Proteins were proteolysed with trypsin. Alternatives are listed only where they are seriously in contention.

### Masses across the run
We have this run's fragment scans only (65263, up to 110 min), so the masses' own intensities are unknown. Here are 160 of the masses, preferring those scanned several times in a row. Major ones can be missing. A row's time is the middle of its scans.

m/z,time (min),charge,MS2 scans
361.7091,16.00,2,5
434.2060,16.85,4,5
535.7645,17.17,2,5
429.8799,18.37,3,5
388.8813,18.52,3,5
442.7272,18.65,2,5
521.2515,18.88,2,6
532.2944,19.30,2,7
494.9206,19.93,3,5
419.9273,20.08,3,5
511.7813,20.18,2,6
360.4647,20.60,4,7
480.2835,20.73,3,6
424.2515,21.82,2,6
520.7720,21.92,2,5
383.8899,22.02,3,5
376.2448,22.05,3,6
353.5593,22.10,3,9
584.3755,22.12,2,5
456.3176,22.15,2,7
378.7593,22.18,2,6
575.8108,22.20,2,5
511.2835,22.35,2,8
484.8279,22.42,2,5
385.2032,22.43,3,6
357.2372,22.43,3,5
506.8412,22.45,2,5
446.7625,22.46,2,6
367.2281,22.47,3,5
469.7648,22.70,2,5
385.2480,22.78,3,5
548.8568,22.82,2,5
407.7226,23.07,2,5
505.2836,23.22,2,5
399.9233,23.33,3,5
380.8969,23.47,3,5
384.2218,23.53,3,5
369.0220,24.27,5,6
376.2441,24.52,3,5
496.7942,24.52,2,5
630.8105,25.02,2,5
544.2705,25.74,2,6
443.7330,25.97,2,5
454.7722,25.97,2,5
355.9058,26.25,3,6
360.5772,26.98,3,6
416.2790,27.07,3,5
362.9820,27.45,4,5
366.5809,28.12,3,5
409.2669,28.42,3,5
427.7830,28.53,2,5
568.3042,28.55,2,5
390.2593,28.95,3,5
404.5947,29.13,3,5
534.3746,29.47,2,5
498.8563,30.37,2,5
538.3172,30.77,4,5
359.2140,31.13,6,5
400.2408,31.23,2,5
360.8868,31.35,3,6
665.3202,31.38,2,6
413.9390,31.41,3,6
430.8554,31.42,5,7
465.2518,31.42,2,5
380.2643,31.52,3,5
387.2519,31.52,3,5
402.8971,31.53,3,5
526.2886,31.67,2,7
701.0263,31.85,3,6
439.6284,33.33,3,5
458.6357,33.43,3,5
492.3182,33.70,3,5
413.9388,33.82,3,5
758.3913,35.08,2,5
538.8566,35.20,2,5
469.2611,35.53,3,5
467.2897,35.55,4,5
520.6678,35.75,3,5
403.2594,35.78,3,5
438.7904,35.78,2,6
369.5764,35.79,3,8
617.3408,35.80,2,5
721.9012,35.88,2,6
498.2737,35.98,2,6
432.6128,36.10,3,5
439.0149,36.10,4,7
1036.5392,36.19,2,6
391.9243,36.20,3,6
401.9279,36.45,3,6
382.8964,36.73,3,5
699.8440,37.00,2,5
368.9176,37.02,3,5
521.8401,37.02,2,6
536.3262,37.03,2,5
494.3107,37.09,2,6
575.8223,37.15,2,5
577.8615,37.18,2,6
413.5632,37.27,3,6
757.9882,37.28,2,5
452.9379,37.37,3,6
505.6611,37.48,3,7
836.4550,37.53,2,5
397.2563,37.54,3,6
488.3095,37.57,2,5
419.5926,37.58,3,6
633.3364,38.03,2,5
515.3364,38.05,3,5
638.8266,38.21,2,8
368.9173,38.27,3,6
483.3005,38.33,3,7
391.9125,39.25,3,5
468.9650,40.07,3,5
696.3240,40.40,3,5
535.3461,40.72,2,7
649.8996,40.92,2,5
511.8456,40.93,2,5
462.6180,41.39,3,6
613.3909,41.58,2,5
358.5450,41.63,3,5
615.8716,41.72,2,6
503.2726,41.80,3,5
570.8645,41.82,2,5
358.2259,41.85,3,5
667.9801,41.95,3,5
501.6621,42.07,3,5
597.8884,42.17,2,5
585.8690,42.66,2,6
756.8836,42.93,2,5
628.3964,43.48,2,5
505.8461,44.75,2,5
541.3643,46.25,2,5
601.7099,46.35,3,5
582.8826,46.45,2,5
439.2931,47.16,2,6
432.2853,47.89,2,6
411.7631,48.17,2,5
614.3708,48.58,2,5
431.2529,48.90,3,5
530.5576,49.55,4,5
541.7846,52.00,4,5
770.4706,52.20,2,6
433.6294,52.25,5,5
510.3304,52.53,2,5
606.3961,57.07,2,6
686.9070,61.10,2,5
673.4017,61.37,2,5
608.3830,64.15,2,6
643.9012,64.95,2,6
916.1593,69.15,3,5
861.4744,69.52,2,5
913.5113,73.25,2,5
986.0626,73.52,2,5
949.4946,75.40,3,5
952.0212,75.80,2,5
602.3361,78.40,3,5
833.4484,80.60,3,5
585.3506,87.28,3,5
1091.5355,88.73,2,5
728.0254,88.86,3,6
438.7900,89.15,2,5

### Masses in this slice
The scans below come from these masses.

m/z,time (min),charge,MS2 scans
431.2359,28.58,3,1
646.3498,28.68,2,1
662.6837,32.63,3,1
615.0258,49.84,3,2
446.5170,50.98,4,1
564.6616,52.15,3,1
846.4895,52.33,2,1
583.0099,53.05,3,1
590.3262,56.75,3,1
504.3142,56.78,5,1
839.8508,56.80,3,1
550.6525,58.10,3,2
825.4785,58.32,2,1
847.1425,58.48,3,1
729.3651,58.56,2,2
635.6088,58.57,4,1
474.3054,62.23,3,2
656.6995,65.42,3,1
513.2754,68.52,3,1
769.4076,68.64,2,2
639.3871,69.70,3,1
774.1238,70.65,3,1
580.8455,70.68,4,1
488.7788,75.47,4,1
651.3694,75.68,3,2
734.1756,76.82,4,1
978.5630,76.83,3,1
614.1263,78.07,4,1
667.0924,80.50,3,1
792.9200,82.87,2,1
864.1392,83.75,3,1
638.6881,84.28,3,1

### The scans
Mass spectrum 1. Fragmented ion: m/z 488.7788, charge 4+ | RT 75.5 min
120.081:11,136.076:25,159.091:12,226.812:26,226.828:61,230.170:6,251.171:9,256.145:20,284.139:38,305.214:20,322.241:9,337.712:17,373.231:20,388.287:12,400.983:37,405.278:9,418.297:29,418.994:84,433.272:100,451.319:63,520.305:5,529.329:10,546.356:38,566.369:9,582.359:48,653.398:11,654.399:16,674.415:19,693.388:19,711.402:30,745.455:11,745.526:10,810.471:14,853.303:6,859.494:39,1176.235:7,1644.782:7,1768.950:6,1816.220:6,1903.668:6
Peptide call: [TMTpro]-QLQANPWVEMK[TMTpro] (firm, 99%)
Peak identities: 159.091 imm. W, 256.145 internal-PW-CO, 284.139 internal-PW, 305.214 tag ion, 405.278 a1, 433.272 b1, 451.319 y1, 529.329 b2-NH3, 546.356 b2, 582.359 y2, 674.415 b3, 693.388 y3-H2O, 711.402 y3, 745.455 b4, 810.471 y4, 859.494 b5

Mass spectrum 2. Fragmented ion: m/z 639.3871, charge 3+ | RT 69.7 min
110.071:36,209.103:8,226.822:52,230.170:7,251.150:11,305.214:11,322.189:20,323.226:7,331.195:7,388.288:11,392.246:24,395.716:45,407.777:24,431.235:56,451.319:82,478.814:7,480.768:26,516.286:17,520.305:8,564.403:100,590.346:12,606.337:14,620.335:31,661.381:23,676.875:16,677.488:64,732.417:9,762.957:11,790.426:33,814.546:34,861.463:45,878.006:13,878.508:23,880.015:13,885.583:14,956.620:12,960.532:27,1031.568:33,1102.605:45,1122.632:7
Peptide call: [TMTpro]-SPTAEAVAAHLIK[TMTpro] (firm, 99%)
Peak identities: 110.071 imm. H, 209.103 internal-AH, 251.150 internal-HL, 305.214 tag ion, 322.189 internal-AHL, 392.246 b1, 407.777 y4(2+), 451.319 y1, 478.814 y6(2+), 564.403 y2, 590.346 b3, 620.335 b10(2+), 661.381 b4, 676.875 b11(2+), 677.488 y3, 762.957 y12(2+), 790.426 b5, 814.546 y4, 861.463 b6, 885.583 y5, 956.620 y6, 960.532 b7, 1031.568 b8, 1102.605 b9

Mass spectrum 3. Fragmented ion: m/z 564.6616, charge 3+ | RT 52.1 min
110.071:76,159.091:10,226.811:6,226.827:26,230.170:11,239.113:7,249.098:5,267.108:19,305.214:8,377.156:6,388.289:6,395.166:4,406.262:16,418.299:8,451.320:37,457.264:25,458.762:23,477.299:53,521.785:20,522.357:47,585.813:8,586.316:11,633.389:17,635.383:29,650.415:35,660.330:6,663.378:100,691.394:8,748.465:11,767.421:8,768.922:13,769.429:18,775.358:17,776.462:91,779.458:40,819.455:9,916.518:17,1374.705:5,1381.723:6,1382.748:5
Peptide call: [TMTpro]-TAWIHEQAK[TMTpro] (firm, 99%)
Peak identities: 110.071 imm. H, 159.091 imm. W, 239.113 internal-HE-CO, 249.098 internal-HE-H2O, 267.108 internal-HE, 305.214 tag ion, 377.156 internal-HEQ-H2O, 395.166 internal-HEQ, 406.262 b1, 451.320 y1, 457.264 b5(2+), 458.762 y5(2+), 477.299 b2, 521.785 b6(2+), 522.357 y2, 585.813 b7(2+), 586.316 b7(2+) iso1, 633.389 y3-NH3, 635.383 a3, 650.415 y3, 663.378 b3, 748.465 a4, 776.462 b4, 779.458 y4, 916.518 y5

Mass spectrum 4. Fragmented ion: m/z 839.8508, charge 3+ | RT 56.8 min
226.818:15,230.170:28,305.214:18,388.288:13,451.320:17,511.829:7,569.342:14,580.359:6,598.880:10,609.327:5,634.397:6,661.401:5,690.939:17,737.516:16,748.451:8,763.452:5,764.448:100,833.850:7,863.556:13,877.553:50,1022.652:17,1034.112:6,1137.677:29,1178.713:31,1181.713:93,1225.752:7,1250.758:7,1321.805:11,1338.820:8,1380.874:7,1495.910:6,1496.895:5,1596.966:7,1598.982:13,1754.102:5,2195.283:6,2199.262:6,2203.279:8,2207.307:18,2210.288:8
Peptide call: [TMTpro]-K[TMTpro]GLDDLAK[TMTpro]PSEK[TMTpro] (firm, 99%)
Peak identities: 305.214 tag ion, 451.320 y1, 511.829 b4(2+), 569.342 b5(2+), 580.359 y2, 598.880 y5(2+), 634.397 y6(2+), 661.401 b7(2+), 690.939 y7(2+), 737.516 b1, 748.451 y8(2+), 764.448 y4, 833.850 precursor-H2O(3+), 877.553 b8(2+), 1022.652 b4, 1034.112 b11(2+), 1137.677 b5, 1250.758 b6, 1321.805 b7, 1380.874 y7, 1495.910 y8, 1754.102 b8

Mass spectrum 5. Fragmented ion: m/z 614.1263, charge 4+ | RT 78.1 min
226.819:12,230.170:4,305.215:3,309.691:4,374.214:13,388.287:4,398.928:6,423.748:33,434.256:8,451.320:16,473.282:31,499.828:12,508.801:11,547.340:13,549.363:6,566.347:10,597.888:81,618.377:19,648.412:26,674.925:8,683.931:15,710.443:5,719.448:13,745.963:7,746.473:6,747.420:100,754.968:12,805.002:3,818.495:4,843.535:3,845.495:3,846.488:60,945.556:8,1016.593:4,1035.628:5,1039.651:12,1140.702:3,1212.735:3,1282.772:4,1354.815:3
Peptide call: [TMTpro]-ELAEVVAAATPVK[TMTpro]DK[TMTpro] (firm, 99%)
Peak identities: 305.215 tag ion, 398.928 y5(3+), 434.256 b1, 451.320 y1, 499.828 y3(2+), 547.340 b2, 549.363 y4(2+), 566.347 y2, 597.888 y5(2+), 618.377 b3, 648.412 y6(2+), 674.925 y7-H2O(2+), 683.931 y7(2+), 710.443 y8-H2O(2+), 719.448 y8(2+), 745.963 y9-H2O(2+), 747.420 b4, 754.968 y9(2+), 818.495 precursor(3+), 846.488 b5, 945.556 b6, 1016.593 b7

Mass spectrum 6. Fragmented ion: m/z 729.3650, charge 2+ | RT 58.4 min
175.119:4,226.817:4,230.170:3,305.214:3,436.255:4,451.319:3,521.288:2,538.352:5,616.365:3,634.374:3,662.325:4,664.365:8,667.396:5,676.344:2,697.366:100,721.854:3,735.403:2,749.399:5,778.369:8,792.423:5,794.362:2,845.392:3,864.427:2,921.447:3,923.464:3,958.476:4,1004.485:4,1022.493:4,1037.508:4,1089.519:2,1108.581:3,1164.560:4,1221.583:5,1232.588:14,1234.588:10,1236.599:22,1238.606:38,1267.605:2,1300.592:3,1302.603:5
Peptide call: [TMTpro]-MLDAGMNVM[Oxidation]R (good, 90%)
Peak identities: 175.119 y1, 305.214 tag ion, 436.255 b1, 664.365 b3, 697.366 precursor-CH4SO(2+), 735.403 b4, 792.423 b5, 794.362 y7, 845.392 y8-CH4SO, 923.464 b6, 958.476 y9-CH4SO, 1037.508 b7

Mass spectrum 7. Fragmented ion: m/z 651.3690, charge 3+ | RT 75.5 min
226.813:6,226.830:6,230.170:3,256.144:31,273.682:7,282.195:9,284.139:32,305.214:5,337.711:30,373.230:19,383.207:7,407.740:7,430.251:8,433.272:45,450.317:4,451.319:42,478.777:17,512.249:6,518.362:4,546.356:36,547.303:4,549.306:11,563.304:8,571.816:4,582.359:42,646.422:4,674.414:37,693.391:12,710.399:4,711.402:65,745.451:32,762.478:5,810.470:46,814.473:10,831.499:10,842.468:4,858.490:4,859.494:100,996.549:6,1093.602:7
Same neutral mass as scan 1, at another charge and at about the same time. Recurring here: scan 1's b2, b3, b4, b5, y1, y2, y3 and y4.
Peptide call: [TMTpro]-QLQANPWVEMK[TMTpro] (firm, 99%)
Peak identities: 256.144 internal-PW-CO, 284.139 internal-PW, 305.214 tag ion, 383.207 internal-PWV, 433.272 b1, 451.319 y1, 512.249 internal-PWVE, 518.362 a2, 546.356 b2, 547.303 y6(2+), 582.359 y2, 646.422 a3, 674.414 b3, 693.391 y3-H2O, 711.402 y3, 745.451 b4, 810.470 y4, 831.499 a5, 842.468 b5-NH3, 859.494 b5, 996.549 y5, 1093.602 y6

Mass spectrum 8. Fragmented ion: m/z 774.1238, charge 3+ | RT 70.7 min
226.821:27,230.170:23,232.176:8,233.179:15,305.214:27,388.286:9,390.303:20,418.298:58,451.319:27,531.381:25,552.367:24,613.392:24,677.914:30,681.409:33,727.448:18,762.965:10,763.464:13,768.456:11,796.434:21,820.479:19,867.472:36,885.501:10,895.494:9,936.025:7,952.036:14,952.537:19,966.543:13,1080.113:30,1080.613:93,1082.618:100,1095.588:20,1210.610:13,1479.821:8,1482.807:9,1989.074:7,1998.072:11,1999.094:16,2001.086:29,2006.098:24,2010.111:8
Peptide call: [TMTpro]-IIFK[TMTpro]DEVADETK[TMTpro] (firm, 99%)
Peak identities: 305.214 tag ion, 390.303 a1, 418.298 b1, 451.319 y1, 531.381 b2, 552.367 y2, 613.392 b5(2+), 677.914 b6(2+), 681.409 y3, 727.448 b7(2+), 762.965 b8(2+), 763.464 b8(2+) iso1, 796.434 y4, 820.479 b9(2+), 867.472 y5, 895.494 y10(2+), 952.036 y11(2+), 952.537 y11(2+) iso1, 966.543 y6, 1095.588 y7, 1210.610 y8

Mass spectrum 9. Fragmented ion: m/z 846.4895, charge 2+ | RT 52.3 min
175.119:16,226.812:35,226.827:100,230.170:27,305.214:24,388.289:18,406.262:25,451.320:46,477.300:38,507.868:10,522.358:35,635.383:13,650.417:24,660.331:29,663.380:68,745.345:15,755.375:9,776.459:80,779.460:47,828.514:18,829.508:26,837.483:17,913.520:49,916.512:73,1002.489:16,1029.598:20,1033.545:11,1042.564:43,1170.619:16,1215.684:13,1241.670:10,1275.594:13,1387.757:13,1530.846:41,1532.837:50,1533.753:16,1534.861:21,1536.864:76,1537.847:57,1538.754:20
Same neutral mass as scan 3, at another charge and at about the same time. The peaks in common include that scan's b2, b3, b4, y1, y2, y3, y4 and y5.
Peptide call: [TMTpro]-TAWIHEQAK[TMTpro] (firm, 99%)
Peak identities: 305.214 tag ion, 406.262 b1, 451.320 y1, 477.300 b2, 522.358 y2, 635.383 a3, 650.417 y3, 663.380 b3, 776.459 b4, 779.460 y4, 837.483 precursor-H2O(2+), 913.520 b5, 916.512 y5, 1029.598 y6, 1042.564 b6, 1170.619 b7, 1215.684 y7, 1241.670 b8

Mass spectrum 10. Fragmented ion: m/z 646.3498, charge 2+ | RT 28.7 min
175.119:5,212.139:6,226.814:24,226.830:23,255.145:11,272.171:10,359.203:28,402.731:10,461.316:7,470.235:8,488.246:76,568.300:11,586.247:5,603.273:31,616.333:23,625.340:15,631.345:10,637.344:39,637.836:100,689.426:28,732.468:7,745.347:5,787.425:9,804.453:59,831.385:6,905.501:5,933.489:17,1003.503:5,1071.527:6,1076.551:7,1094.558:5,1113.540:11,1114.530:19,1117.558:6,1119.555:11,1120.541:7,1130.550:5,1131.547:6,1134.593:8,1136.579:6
Peptide call: [TMTpro]-RIDDESPR (firm, 99%)
Peak identities: 175.119 y1, 255.145 y2-NH3, 272.171 y2, 359.203 y3, 402.731 b4(2+), 461.316 b1, 470.235 y4-H2O, 488.246 y4, 586.247 y5-NH3, 603.273 y5, 637.344 precursor-H2O(2+), 637.836 precursor-NH3(2+), 689.426 b3, 787.425 b4-NH3, 804.453 b4, 831.385 y7, 905.501 a5, 933.489 b5, 1003.503 b6-NH3

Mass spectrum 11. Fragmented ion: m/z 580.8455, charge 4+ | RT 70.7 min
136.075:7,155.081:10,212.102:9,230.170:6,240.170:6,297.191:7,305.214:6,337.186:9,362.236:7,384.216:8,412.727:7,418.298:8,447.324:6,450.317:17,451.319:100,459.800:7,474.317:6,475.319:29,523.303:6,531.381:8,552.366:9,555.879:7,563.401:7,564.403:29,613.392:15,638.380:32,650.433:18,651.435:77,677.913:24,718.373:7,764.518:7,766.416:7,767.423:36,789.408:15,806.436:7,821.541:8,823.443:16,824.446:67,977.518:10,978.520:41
Same neutral mass as scan 8, in a different charge state and at about the same time. Recurring here: scan 8's b1, b2, b5(2+), b6(2+), y1 and y2.
Peptide call: [TMTpro]-IIFK[TMTpro]DEVADETK[TMTpro] (firm, 99%)
Peak identities: 305.214 tag ion, 418.298 b1, 451.319 y1, 531.381 b2, 552.366 y2, 555.879 b4(2+), 613.392 b5(2+), 677.913 b6(2+)
Looks chimeric with: [TMTpro]-GIYEGPGISIK[TMTpro] (3+, m/z 581.35): 475.319 b2, 564.403 y2, 638.380 b3, 651.435 y3, 764.518 y4, 767.423 b4, 821.541 y5, 824.446 b5, 978.520 b7

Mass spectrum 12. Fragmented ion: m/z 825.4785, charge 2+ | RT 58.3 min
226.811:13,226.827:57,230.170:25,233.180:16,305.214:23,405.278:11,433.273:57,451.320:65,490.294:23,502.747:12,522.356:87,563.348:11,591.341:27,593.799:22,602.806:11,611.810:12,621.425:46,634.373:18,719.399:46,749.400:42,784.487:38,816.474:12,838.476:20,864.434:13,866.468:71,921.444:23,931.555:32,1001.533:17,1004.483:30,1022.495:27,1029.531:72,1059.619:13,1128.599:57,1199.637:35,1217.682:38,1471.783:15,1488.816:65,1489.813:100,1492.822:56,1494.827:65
Peptide call: [TMTpro]-QGTQFYVAK[TMTpro] (firm, 99%)
Peak identities: 305.214 tag ion, 405.278 a1, 433.273 b1, 451.320 y1, 490.294 b2, 522.356 y2, 563.348 a3, 591.341 b3, 621.425 y3, 719.399 b4, 784.487 y4, 816.474 precursor-H2O(2+), 838.476 a5, 866.468 b5, 931.555 y5, 1001.533 a6, 1029.531 b6, 1059.619 y6, 1128.599 b7, 1199.637 b8, 1217.682 y8

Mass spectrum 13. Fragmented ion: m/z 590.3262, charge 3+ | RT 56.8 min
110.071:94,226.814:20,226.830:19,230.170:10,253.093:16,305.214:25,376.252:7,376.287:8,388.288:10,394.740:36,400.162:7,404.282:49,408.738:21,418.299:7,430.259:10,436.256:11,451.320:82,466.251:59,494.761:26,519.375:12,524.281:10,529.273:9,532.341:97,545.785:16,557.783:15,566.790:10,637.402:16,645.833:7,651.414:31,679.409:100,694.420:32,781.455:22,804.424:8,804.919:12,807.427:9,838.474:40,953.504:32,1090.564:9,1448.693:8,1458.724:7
Peptide call: [TMTpro]-VQFHDGSGWK[TMTpro] (firm, 99%)
Peak identities: 110.071 imm. H, 253.093 internal-HD, 305.214 tag ion, 376.287 a1, 400.162 internal-FHD, 404.282 b1, 408.738 b4(2+), 451.320 y1, 466.251 b5(2+), 494.761 b6(2+), 529.273 b7-H2O(2+), 532.341 b2, 545.785 y7(2+), 557.783 b8-H2O(2+), 566.790 b8(2+), 637.402 y2, 651.414 a3, 679.409 b3, 694.420 y3, 781.455 y4, 838.474 y5, 953.504 y6, 1090.564 y7

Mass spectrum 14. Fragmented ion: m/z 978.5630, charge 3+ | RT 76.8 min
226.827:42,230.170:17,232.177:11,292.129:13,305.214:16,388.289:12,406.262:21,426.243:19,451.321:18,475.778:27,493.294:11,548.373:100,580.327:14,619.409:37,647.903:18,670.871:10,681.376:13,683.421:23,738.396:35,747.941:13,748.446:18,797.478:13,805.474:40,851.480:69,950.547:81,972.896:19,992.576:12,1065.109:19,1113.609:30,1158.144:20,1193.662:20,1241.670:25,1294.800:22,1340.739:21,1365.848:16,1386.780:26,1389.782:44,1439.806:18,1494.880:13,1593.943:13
Peptide call: [TMTpro]-TSSTGLVYQVVEAGK[TMTpro]GEAPK[TMTpro] (firm, 99%)
Peak identities: 292.129 internal-YQ, 305.214 tag ion, 406.262 b1, 451.321 y1, 493.294 b2, 548.373 y2, 580.327 b3, 619.409 y3, 647.903 y7(2+), 681.376 b4, 683.421 y8(2+), 738.396 b5, 747.941 y9(2+), 748.446 y4, 797.478 y10(2+), 805.474 y5, 851.480 b6, 950.547 b7, 972.896 precursor-NH3(3+), 992.576 y13(2+), 1065.109 b15(2+), 1113.609 b8, 1158.144 b17(2+), 1193.662 b18(2+), 1241.670 b9, 1294.800 y7, 1340.739 b10, 1365.848 y8, 1439.806 b11, 1494.880 y9, 1593.943 y10

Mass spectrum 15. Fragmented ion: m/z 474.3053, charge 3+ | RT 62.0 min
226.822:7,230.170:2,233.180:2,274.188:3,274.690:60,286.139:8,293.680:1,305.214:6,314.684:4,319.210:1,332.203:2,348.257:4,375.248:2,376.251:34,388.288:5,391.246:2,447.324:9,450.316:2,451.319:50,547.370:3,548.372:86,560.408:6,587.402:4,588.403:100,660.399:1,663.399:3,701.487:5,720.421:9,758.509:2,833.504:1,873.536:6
Peptide call: [TMTpro]-AVIIGDPK[TMTpro] (firm, 99%)
Peak identities: 274.690 y2(2+), 286.139 internal-IGD, 305.214 tag ion, 332.203 y3(2+), 348.257 a1, 376.251 b1, 447.324 a2, 451.319 y1, 548.372 y2, 560.408 a3, 588.403 b3, 663.399 y3, 701.487 b4, 720.421 y4, 758.509 b5, 833.504 y5, 873.536 b6

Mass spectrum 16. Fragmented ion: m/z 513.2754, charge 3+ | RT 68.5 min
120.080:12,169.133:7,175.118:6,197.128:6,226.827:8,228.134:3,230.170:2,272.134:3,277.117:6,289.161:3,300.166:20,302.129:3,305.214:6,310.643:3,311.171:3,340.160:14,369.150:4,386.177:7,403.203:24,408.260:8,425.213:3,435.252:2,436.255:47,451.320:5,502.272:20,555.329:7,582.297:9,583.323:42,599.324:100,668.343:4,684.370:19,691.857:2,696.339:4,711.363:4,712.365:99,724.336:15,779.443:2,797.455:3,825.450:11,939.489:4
Peptide call: [TMTpro]-MFEINPVNNR (firm, 99%)
Peak identities: 120.080 imm. F, 169.133 internal-PV-CO, 175.118 y1, 197.128 internal-PV, 228.134 internal-IN, 272.134 y2-NH3, 277.117 internal-FE, 289.161 y2, 300.166 y5(2+), 305.214 tag ion, 311.171 internal-NPV, 386.177 y3-NH3, 403.203 y3, 408.260 a1, 425.213 internal-NPVN, 436.255 b1, 502.272 y4, 555.329 a2, 582.297 y5-NH3, 583.323 b2, 599.324 y5, 684.370 a3, 696.339 y6-NH3, 712.365 b3, 797.455 a4, 825.450 b4, 939.489 b5

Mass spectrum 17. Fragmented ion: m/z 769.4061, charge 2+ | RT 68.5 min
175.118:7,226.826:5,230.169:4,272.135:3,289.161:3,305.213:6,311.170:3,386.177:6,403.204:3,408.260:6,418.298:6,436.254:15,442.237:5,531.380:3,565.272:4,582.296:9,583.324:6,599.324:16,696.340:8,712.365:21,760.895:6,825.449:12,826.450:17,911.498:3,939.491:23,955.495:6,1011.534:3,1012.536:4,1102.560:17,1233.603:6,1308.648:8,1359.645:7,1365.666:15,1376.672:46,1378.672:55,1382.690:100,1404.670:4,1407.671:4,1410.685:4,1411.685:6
The same neutral mass as scan 16, at another charge and at about the same time. The peaks in common include that scan's b2, b3, b4, b5, y1, y2, y3 and y5.
Peptide call: [TMTpro]-MFEINPVNNR (firm, 99%)
Peak identities: 175.118 y1, 272.135 y2-NH3, 289.161 y2, 305.213 tag ion, 311.170 internal-NPV, 386.177 y3-NH3, 403.204 y3, 408.260 a1, 436.254 b1, 582.296 y5-NH3, 583.324 b2, 599.324 y5, 696.340 y6-NH3, 712.365 b3, 760.895 precursor-NH3(2+), 825.449 b4, 826.450 y7, 911.498 a5, 939.491 b5, 955.495 y8, 1102.560 y9

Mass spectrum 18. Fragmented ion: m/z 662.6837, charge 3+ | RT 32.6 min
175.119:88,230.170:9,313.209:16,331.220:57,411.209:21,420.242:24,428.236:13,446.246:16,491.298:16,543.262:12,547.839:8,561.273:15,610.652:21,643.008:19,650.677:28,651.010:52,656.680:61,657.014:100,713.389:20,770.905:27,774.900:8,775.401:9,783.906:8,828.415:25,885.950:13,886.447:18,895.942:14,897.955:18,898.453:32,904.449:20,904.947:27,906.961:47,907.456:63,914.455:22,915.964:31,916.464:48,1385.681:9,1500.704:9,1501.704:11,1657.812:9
Peptide call: [TMTpro]-DK[TMTpro]EISEDDDRR (firm, 99%)
Peak identities: 175.119 y1, 313.209 y2-H2O, 331.220 y2, 420.242 b1, 428.236 y3-H2O, 446.246 y3, 491.298 b3(2+), 543.262 y4-H2O, 547.839 b4(2+), 561.273 y4, 656.680 precursor-H2O(3+), 657.014 precursor-NH3(3+), 713.389 b7(2+), 770.905 b8(2+), 774.900 y10-H2O(2+), 775.401 y10-H2O(2+) iso1, 783.906 y10(2+), 828.415 b9(2+), 897.955 b10-NH3(2+), 898.453 b10-NH3(2+) iso1

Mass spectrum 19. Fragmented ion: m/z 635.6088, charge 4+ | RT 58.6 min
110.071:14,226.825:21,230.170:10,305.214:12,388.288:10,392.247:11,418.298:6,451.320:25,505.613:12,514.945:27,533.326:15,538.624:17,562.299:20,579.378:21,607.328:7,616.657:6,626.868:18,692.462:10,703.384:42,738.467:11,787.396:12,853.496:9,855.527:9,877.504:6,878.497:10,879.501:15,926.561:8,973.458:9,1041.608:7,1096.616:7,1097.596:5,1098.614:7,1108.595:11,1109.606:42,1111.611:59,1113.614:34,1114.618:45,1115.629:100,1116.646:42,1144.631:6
Peptide call: [TMTpro]-YGFDADK[TMTpro]HAAYIQK[TMTpro] (firm, 99%)
Peak identities: 110.071 imm. H, 305.214 tag ion, 451.320 y1, 514.945 b8(3+), 538.624 b9(3+), 562.299 b10(3+), 579.378 y2, 616.657 b11(3+), 692.462 y3, 703.384 b7(2+), 787.396 b4, 855.527 y4, 926.561 y5, 973.458 b6

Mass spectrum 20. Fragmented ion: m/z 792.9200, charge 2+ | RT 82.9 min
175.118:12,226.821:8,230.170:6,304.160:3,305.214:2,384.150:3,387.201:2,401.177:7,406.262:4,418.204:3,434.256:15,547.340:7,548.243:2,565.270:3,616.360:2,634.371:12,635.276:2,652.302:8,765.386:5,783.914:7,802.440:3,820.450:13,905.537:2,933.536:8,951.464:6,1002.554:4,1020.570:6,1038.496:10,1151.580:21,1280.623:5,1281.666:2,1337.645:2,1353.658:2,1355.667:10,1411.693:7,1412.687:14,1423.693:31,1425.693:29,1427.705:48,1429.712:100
Peptide call: [TMTpro]-ELSWLSFNER (firm, 99%)
Peak identities: 175.118 y1, 304.160 y2, 305.214 tag ion, 387.201 internal-LSW, 401.177 y3-NH3, 406.262 a1, 418.204 y3, 434.256 b1, 547.340 b2, 548.243 y4-NH3, 565.270 y4, 616.360 b3-H2O, 634.371 b3, 635.276 y5-NH3, 652.302 y5, 765.386 y6, 783.914 precursor-H2O(2+), 802.440 b4-H2O, 820.450 b4, 905.537 a5, 933.536 b5, 951.464 y7, 1002.554 b6-H2O, 1020.570 b6, 1038.496 y8, 1151.580 y9, 1281.666 b8

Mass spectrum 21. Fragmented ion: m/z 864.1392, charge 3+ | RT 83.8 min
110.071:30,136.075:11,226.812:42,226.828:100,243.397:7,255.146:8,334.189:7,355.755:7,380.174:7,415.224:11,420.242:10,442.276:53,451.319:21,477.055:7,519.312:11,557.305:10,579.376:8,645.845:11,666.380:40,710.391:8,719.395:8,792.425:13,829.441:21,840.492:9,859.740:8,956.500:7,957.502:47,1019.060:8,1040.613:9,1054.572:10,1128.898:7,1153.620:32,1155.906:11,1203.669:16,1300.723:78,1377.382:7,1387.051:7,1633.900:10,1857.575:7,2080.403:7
Peptide call: [TMTpro]-DVFYQPVHPYSIGLLN[Deamidated]AVPR (firm, 99%)
Peak identities: 110.071 imm. H, 136.075 imm. Y, 255.146 y2-NH3, 334.189 internal-PVH, 420.242 b1, 442.276 y4, 519.312 b2, 557.305 y5, 645.845 b8(2+), 666.380 b3, 710.391 y13-H2O(2+), 719.395 y13(2+), 829.441 b4, 840.492 y8, 957.502 b5, 1040.613 y10, 1153.620 b7, 1203.669 y11, 1300.723 y12, 1633.900 y15

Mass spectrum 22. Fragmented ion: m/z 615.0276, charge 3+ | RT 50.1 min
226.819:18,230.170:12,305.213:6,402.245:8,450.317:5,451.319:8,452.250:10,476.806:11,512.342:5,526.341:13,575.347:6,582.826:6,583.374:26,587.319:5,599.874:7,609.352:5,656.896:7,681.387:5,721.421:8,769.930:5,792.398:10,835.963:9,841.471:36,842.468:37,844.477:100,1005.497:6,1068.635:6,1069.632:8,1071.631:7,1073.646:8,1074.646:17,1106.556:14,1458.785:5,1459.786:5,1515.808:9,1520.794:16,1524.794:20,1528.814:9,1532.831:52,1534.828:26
Peptide call: [TMTpro]-K[TMTpro]TNVFNEQVR (firm, 99%)
Peak identities: 305.213 tag ion, 402.245 y3, 476.806 b3(2+), 526.341 b4(2+), 599.874 b5(2+), 609.352 precursor-NH3(3+), 656.896 b6(2+), 721.421 b7(2+), 792.398 y6, 1106.556 y9

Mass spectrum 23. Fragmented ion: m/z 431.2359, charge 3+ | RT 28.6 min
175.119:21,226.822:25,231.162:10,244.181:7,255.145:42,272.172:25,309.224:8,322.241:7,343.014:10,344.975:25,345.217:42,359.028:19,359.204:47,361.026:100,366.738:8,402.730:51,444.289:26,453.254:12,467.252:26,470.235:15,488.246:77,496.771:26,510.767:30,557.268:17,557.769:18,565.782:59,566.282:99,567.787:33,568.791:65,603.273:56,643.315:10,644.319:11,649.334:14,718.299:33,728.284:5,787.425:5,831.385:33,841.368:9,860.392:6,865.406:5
Same neutral mass as scan 10, at another charge and at about the same time. Shared peaks include that scan's b4(2+), y1, y2, y3, y4, y5 and y7.
Peptide call: [TMTpro]-RIDDESPR (firm, 99%)
Peak identities: 175.119 y1, 231.162 b1(2+), 255.145 y2-NH3, 272.172 y2, 345.217 b3(2+), 359.204 y3, 402.730 b4(2+), 467.252 b5(2+), 470.235 y4-H2O, 488.246 y4, 510.767 b6(2+), 603.273 y5, 718.299 y6, 787.425 b4-NH3, 831.385 y7

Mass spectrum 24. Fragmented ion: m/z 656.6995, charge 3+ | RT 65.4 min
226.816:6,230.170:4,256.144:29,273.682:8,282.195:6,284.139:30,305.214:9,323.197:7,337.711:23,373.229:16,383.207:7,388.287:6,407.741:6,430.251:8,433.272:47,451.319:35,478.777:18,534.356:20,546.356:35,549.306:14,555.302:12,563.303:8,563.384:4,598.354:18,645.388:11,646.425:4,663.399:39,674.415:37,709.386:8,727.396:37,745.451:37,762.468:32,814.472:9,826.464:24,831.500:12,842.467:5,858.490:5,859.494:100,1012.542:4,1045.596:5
Against scan 1, the neutral mass is about 15.99 Da heavier. The peaks in common include that scan's b1, b2, b3, b4, b5 and y1. Shifted by that mass: scan 1's y2 to 598.354, y3 to 727.396, y4 to 826.464.
Peptide call: [TMTpro]-QLQANPWVEM[Oxidation]K[TMTpro] (firm, 99%)
Peak identities: 256.144 internal-PW-CO, 284.139 internal-PW, 305.214 tag ion, 383.207 internal-PWV, 433.272 b1, 451.319 y1, 534.356 y2-CH4SO, 546.356 b2, 555.302 y6(2+), 598.354 y2, 646.425 a3, 663.399 y3-CH4SO, 674.415 b3, 709.386 y3-H2O, 727.396 y3, 745.451 b4, 762.468 y4-CH4SO, 826.464 y4, 831.500 a5, 842.467 b5-NH3, 859.494 b5, 1012.542 y5, 1045.596 y6-CH4SO

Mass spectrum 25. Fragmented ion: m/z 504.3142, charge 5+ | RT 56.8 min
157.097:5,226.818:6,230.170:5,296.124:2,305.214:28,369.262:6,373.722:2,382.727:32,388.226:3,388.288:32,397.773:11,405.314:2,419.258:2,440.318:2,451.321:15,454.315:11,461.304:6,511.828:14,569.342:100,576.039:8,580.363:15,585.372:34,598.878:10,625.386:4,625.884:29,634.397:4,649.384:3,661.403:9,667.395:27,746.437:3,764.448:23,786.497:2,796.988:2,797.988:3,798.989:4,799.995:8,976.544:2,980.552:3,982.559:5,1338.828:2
Same neutral mass as scan 4, at another charge and at about the same time. The peaks in common include that scan's b4(2+), b5(2+), b7(2+), y1, y2, y4, y5(2+) and y6(2+).
Peptide call: [TMTpro]-K[TMTpro]GLDDLAK[TMTpro]PSEK[TMTpro] (firm, 99%)
Peak identities: 305.214 tag ion, 369.262 b1(2+), 373.722 y4-H2O(2+), 382.727 y4(2+), 397.773 b2(2+), 451.321 y1, 454.315 b3(2+), 511.828 b4(2+), 569.342 b5(2+), 580.363 y2, 585.372 b8(3+), 598.878 y5(2+), 625.386 y6-H2O(2+), 625.884 b6(2+), 634.397 y6(2+), 649.384 y3-H2O, 661.403 b7(2+), 667.395 y3, 746.437 y4-H2O, 764.448 y4

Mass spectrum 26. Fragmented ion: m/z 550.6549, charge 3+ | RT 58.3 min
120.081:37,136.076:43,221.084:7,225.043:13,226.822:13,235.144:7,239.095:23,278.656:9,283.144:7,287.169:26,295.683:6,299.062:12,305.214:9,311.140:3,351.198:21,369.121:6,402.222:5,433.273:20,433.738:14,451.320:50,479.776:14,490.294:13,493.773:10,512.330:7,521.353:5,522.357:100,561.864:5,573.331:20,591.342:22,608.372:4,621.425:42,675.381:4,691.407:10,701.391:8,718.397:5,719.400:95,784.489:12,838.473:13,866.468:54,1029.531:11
Same neutral mass as scan 12, in a different charge state and at about the same time. Shared peaks include scan 12's b3, b4, b5, b6, y1, y2, y3 and y4.
Peptide call: [TMTpro]-QGTQFYVAK[TMTpro] (firm, 99%)
Peak identities: 120.081 imm. F, 136.076 imm. Y, 283.144 internal-FY-CO, 305.214 tag ion, 311.140 internal-FY, 433.273 b1, 451.320 y1, 490.294 b2, 522.357 y2, 573.331 b3-H2O, 591.342 b3, 621.425 y3, 691.407 a4, 701.391 b4-H2O, 719.400 b4, 784.489 y4, 838.473 a5, 866.468 b5, 1029.531 b6

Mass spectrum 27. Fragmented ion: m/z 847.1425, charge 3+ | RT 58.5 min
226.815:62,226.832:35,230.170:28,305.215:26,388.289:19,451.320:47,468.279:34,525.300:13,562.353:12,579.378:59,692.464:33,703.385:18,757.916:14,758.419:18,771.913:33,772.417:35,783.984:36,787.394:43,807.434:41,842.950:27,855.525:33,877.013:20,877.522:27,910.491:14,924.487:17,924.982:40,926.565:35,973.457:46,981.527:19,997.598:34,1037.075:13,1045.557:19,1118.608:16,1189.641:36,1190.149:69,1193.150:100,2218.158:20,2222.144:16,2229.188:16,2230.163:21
The same neutral mass as scan 19, at another charge and at about the same time. Recurring here: that scan's b4, b6, b7(2+), y1, y2, y3, y4 and y5.
Peptide call: [TMTpro]-YGFDADK[TMTpro]HAAYIQK[TMTpro] (firm, 99%)
Peak identities: 305.215 tag ion, 451.320 y1, 468.279 b1, 525.300 b2, 562.353 y2-NH3, 579.378 y2, 692.464 y3, 703.385 b7(2+), 771.913 b8(2+), 772.417 b8(2+) iso1, 783.984 y8(2+), 787.394 b4, 807.434 b9(2+), 842.950 b10(2+), 855.525 y4, 877.013 y10(2+), 877.522 y10(2+) iso1, 924.487 b11(2+), 926.565 y5, 973.457 b6, 997.598 y6

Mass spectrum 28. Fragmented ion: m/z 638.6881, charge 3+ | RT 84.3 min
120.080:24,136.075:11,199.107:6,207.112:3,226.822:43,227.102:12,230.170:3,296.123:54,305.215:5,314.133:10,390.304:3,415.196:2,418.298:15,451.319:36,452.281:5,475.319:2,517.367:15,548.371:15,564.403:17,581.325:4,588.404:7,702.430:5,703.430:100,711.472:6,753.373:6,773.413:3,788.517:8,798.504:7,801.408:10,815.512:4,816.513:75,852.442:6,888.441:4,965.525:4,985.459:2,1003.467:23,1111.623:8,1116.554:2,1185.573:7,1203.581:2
Peptide call: [TMTpro]-FEGYSDLSFIK[TMTpro] (firm, 99%)
Peak identities: 120.080 imm. F, 136.075 imm. Y, 305.215 tag ion, 451.319 y1, 452.281 b1, 564.403 y2, 581.325 b2, 711.472 y3, 773.413 a4, 798.504 y4, 801.408 b4, 888.441 b5, 985.459 b6-H2O, 1003.467 b6, 1116.554 b7, 1185.573 b8-H2O, 1203.581 b8

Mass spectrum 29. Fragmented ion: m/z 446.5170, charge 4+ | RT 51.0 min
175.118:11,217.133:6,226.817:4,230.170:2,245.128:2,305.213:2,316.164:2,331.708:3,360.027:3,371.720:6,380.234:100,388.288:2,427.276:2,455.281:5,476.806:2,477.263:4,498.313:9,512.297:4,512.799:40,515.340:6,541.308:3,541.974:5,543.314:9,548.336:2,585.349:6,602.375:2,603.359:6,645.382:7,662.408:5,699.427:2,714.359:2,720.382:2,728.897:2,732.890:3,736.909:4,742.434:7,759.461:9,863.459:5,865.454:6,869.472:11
Peptide call: [TMTpro]-GDK[TMTpro]DPFALRR (firm, 99%)
Peak identities: 175.118 y1, 217.133 internal-PF-CO, 245.128 internal-PF, 305.213 tag ion, 316.164 internal-PFA, 331.708 y5(2+), 371.720 y6-NH3(2+), 380.234 y6(2+), 427.276 y3-NH3, 455.281 b3(2+), 477.263 b2, 498.313 y4-NH3, 512.799 b4(2+), 515.340 y4, 548.336 internal-DK[TMTpro], 585.349 internal-PFALR, 645.382 y5-NH3, 662.408 y5, 742.434 y6-NH3, 759.461 y6

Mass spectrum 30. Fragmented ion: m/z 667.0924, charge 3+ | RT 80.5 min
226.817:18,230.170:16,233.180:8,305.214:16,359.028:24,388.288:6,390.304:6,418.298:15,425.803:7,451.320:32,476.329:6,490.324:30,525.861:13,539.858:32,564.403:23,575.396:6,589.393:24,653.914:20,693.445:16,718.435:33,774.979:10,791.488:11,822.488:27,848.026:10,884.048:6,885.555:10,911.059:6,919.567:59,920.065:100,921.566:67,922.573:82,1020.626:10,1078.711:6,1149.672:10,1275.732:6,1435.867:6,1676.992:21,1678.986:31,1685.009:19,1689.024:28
Peptide call: [TMTpro]-LK[TMTpro]EVVEELK[TMTpro] (firm, 99%)
Peak identities: 305.214 tag ion, 390.304 a1, 418.298 b1, 425.803 b2(2+), 451.320 y1, 490.324 b3(2+), 539.858 b4(2+), 564.403 y2, 589.393 b5(2+), 653.914 b6(2+), 693.445 y3, 718.435 b7(2+), 774.979 b8(2+), 791.488 y8(2+), 822.488 y4, 1020.626 y6, 1078.711 b4, 1149.672 y7, 1435.867 b7

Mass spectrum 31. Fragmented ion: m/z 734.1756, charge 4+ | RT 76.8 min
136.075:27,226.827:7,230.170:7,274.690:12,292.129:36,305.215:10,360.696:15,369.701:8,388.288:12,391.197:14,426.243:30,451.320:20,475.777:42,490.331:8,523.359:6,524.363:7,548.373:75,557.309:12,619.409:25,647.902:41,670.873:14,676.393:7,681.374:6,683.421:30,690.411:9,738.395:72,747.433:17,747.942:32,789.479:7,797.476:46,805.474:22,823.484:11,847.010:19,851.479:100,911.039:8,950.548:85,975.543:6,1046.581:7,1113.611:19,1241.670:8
Same neutral mass as scan 14, in a different charge state and at about the same time. Recurring here: scan 14's y1, y2, y3, y5, y7(2+), y8(2+), y9(2+) and y10(2+).
Peptide call: [TMTpro]-TSSTGLVYQVVEAGK[TMTpro]GEAPK[TMTpro] (firm, 99%)
Peak identities: 136.075 imm. Y, 274.690 y2(2+), 292.129 internal-YQ, 305.215 tag ion, 391.197 internal-VYQ, 451.320 y1, 490.331 internal-GK[TMTpro], 548.373 y2, 619.409 y3, 647.902 y7(2+), 676.393 internal-GK[TMTpro]GE, 681.374 b4, 683.421 y8(2+), 690.411 internal-EAGK[TMTpro], 738.395 b5, 747.942 y9(2+), 797.476 y10(2+), 805.474 y5, 823.484 a6, 847.010 y11(2+), 851.479 b6, 911.039 y12(2+), 950.548 b7, 1113.611 b8, 1241.670 b9

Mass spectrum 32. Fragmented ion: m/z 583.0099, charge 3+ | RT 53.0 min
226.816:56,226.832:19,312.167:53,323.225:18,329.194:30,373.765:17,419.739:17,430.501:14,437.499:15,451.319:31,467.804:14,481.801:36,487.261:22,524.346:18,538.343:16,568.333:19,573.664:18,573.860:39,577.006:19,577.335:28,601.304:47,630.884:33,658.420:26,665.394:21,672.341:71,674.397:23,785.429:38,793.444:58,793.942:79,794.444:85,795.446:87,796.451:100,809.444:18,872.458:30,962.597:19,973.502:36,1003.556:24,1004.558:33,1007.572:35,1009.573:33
Peptide call: [TMTpro]-RTLVTSIANSAPGR (firm, 99%)
Peak identities: 312.167 y3-NH3, 329.194 y3, 481.801 b6(2+), 487.261 y5, 538.343 b7(2+), 573.860 b8(2+), 577.006 precursor-H2O(3+), 577.335 precursor-NH3(3+), 601.304 y6, 630.884 b9(2+), 658.420 b3-NH3, 665.394 b10-H2O(2+), 672.341 y7, 674.397 b10(2+), 785.429 y8, 872.458 y9, 962.597 b6, 973.502 y10

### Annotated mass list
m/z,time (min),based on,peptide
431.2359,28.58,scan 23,[TMTpro]-RIDDESPR
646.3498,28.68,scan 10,[TMTpro]-RIDDESPR
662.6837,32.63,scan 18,[TMTpro]-DK[TMTpro]EISEDDDRR
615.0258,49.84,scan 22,[TMTpro]-K[TMTpro]TNVFNEQVR
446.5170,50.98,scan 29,[TMTpro]-GDK[TMTpro]DPFALRR
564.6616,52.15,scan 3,[TMTpro]-TAWIHEQAK[TMTpro]
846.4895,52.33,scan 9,[TMTpro]-TAWIHEQAK[TMTpro]
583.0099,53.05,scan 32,[TMTpro]-RTLVTSIANSAPGR
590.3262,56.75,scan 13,[TMTpro]-VQFHDGSGWK[TMTpro]
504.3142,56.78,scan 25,[TMTpro]-K[TMTpro]GLDDLAK[TMTpro]PSEK[TMTpro]
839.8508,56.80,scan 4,[TMTpro]-K[TMTpro]GLDDLAK[TMTpro]PSEK[TMTpro]
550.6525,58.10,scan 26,[TMTpro]-QGTQFYVAK[TMTpro]
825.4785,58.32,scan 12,[TMTpro]-QGTQFYVAK[TMTpro]
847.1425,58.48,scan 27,[TMTpro]-YGFDADK[TMTpro]HAAYIQK[TMTpro]
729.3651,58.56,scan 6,[TMTpro]-MLDAGMNVM[Oxidation]R
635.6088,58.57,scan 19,[TMTpro]-YGFDADK[TMTpro]HAAYIQK[TMTpro]
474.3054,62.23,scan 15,[TMTpro]-AVIIGDPK[TMTpro]
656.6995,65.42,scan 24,[TMTpro]-QLQANPWVEM[Oxidation]K[TMTpro]
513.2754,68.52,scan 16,[TMTpro]-MFEINPVNNR
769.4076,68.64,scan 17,[TMTpro]-MFEINPVNNR
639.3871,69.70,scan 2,[TMTpro]-SPTAEAVAAHLIK[TMTpro]
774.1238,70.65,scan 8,[TMTpro]-IIFK[TMTpro]DEVADETK[TMTpro]
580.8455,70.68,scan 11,[TMTpro]-IIFK[TMTpro]DEVADETK[TMTpro]
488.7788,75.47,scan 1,[TMTpro]-QLQANPWVEMK[TMTpro]
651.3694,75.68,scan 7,[TMTpro]-QLQANPWVEMK[TMTpro]
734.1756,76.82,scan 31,[TMTpro]-TSSTGLVYQVVEAGK[TMTpro]GEAPK[TMTpro]
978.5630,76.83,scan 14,[TMTpro]-TSSTGLVYQVVEAGK[TMTpro]GEAPK[TMTpro]
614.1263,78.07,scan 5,[TMTpro]-ELAEVVAAATPVK[TMTpro]DK[TMTpro]
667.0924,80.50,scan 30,[TMTpro]-LK[TMTpro]EVVEELK[TMTpro]
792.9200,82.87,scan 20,[TMTpro]-ELSWLSFNER
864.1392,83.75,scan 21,[TMTpro]-DVFYQPVHPYSIGLLN[Deamidated]AVPR
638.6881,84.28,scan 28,[TMTpro]-FEGYSDLSFIK[TMTpro]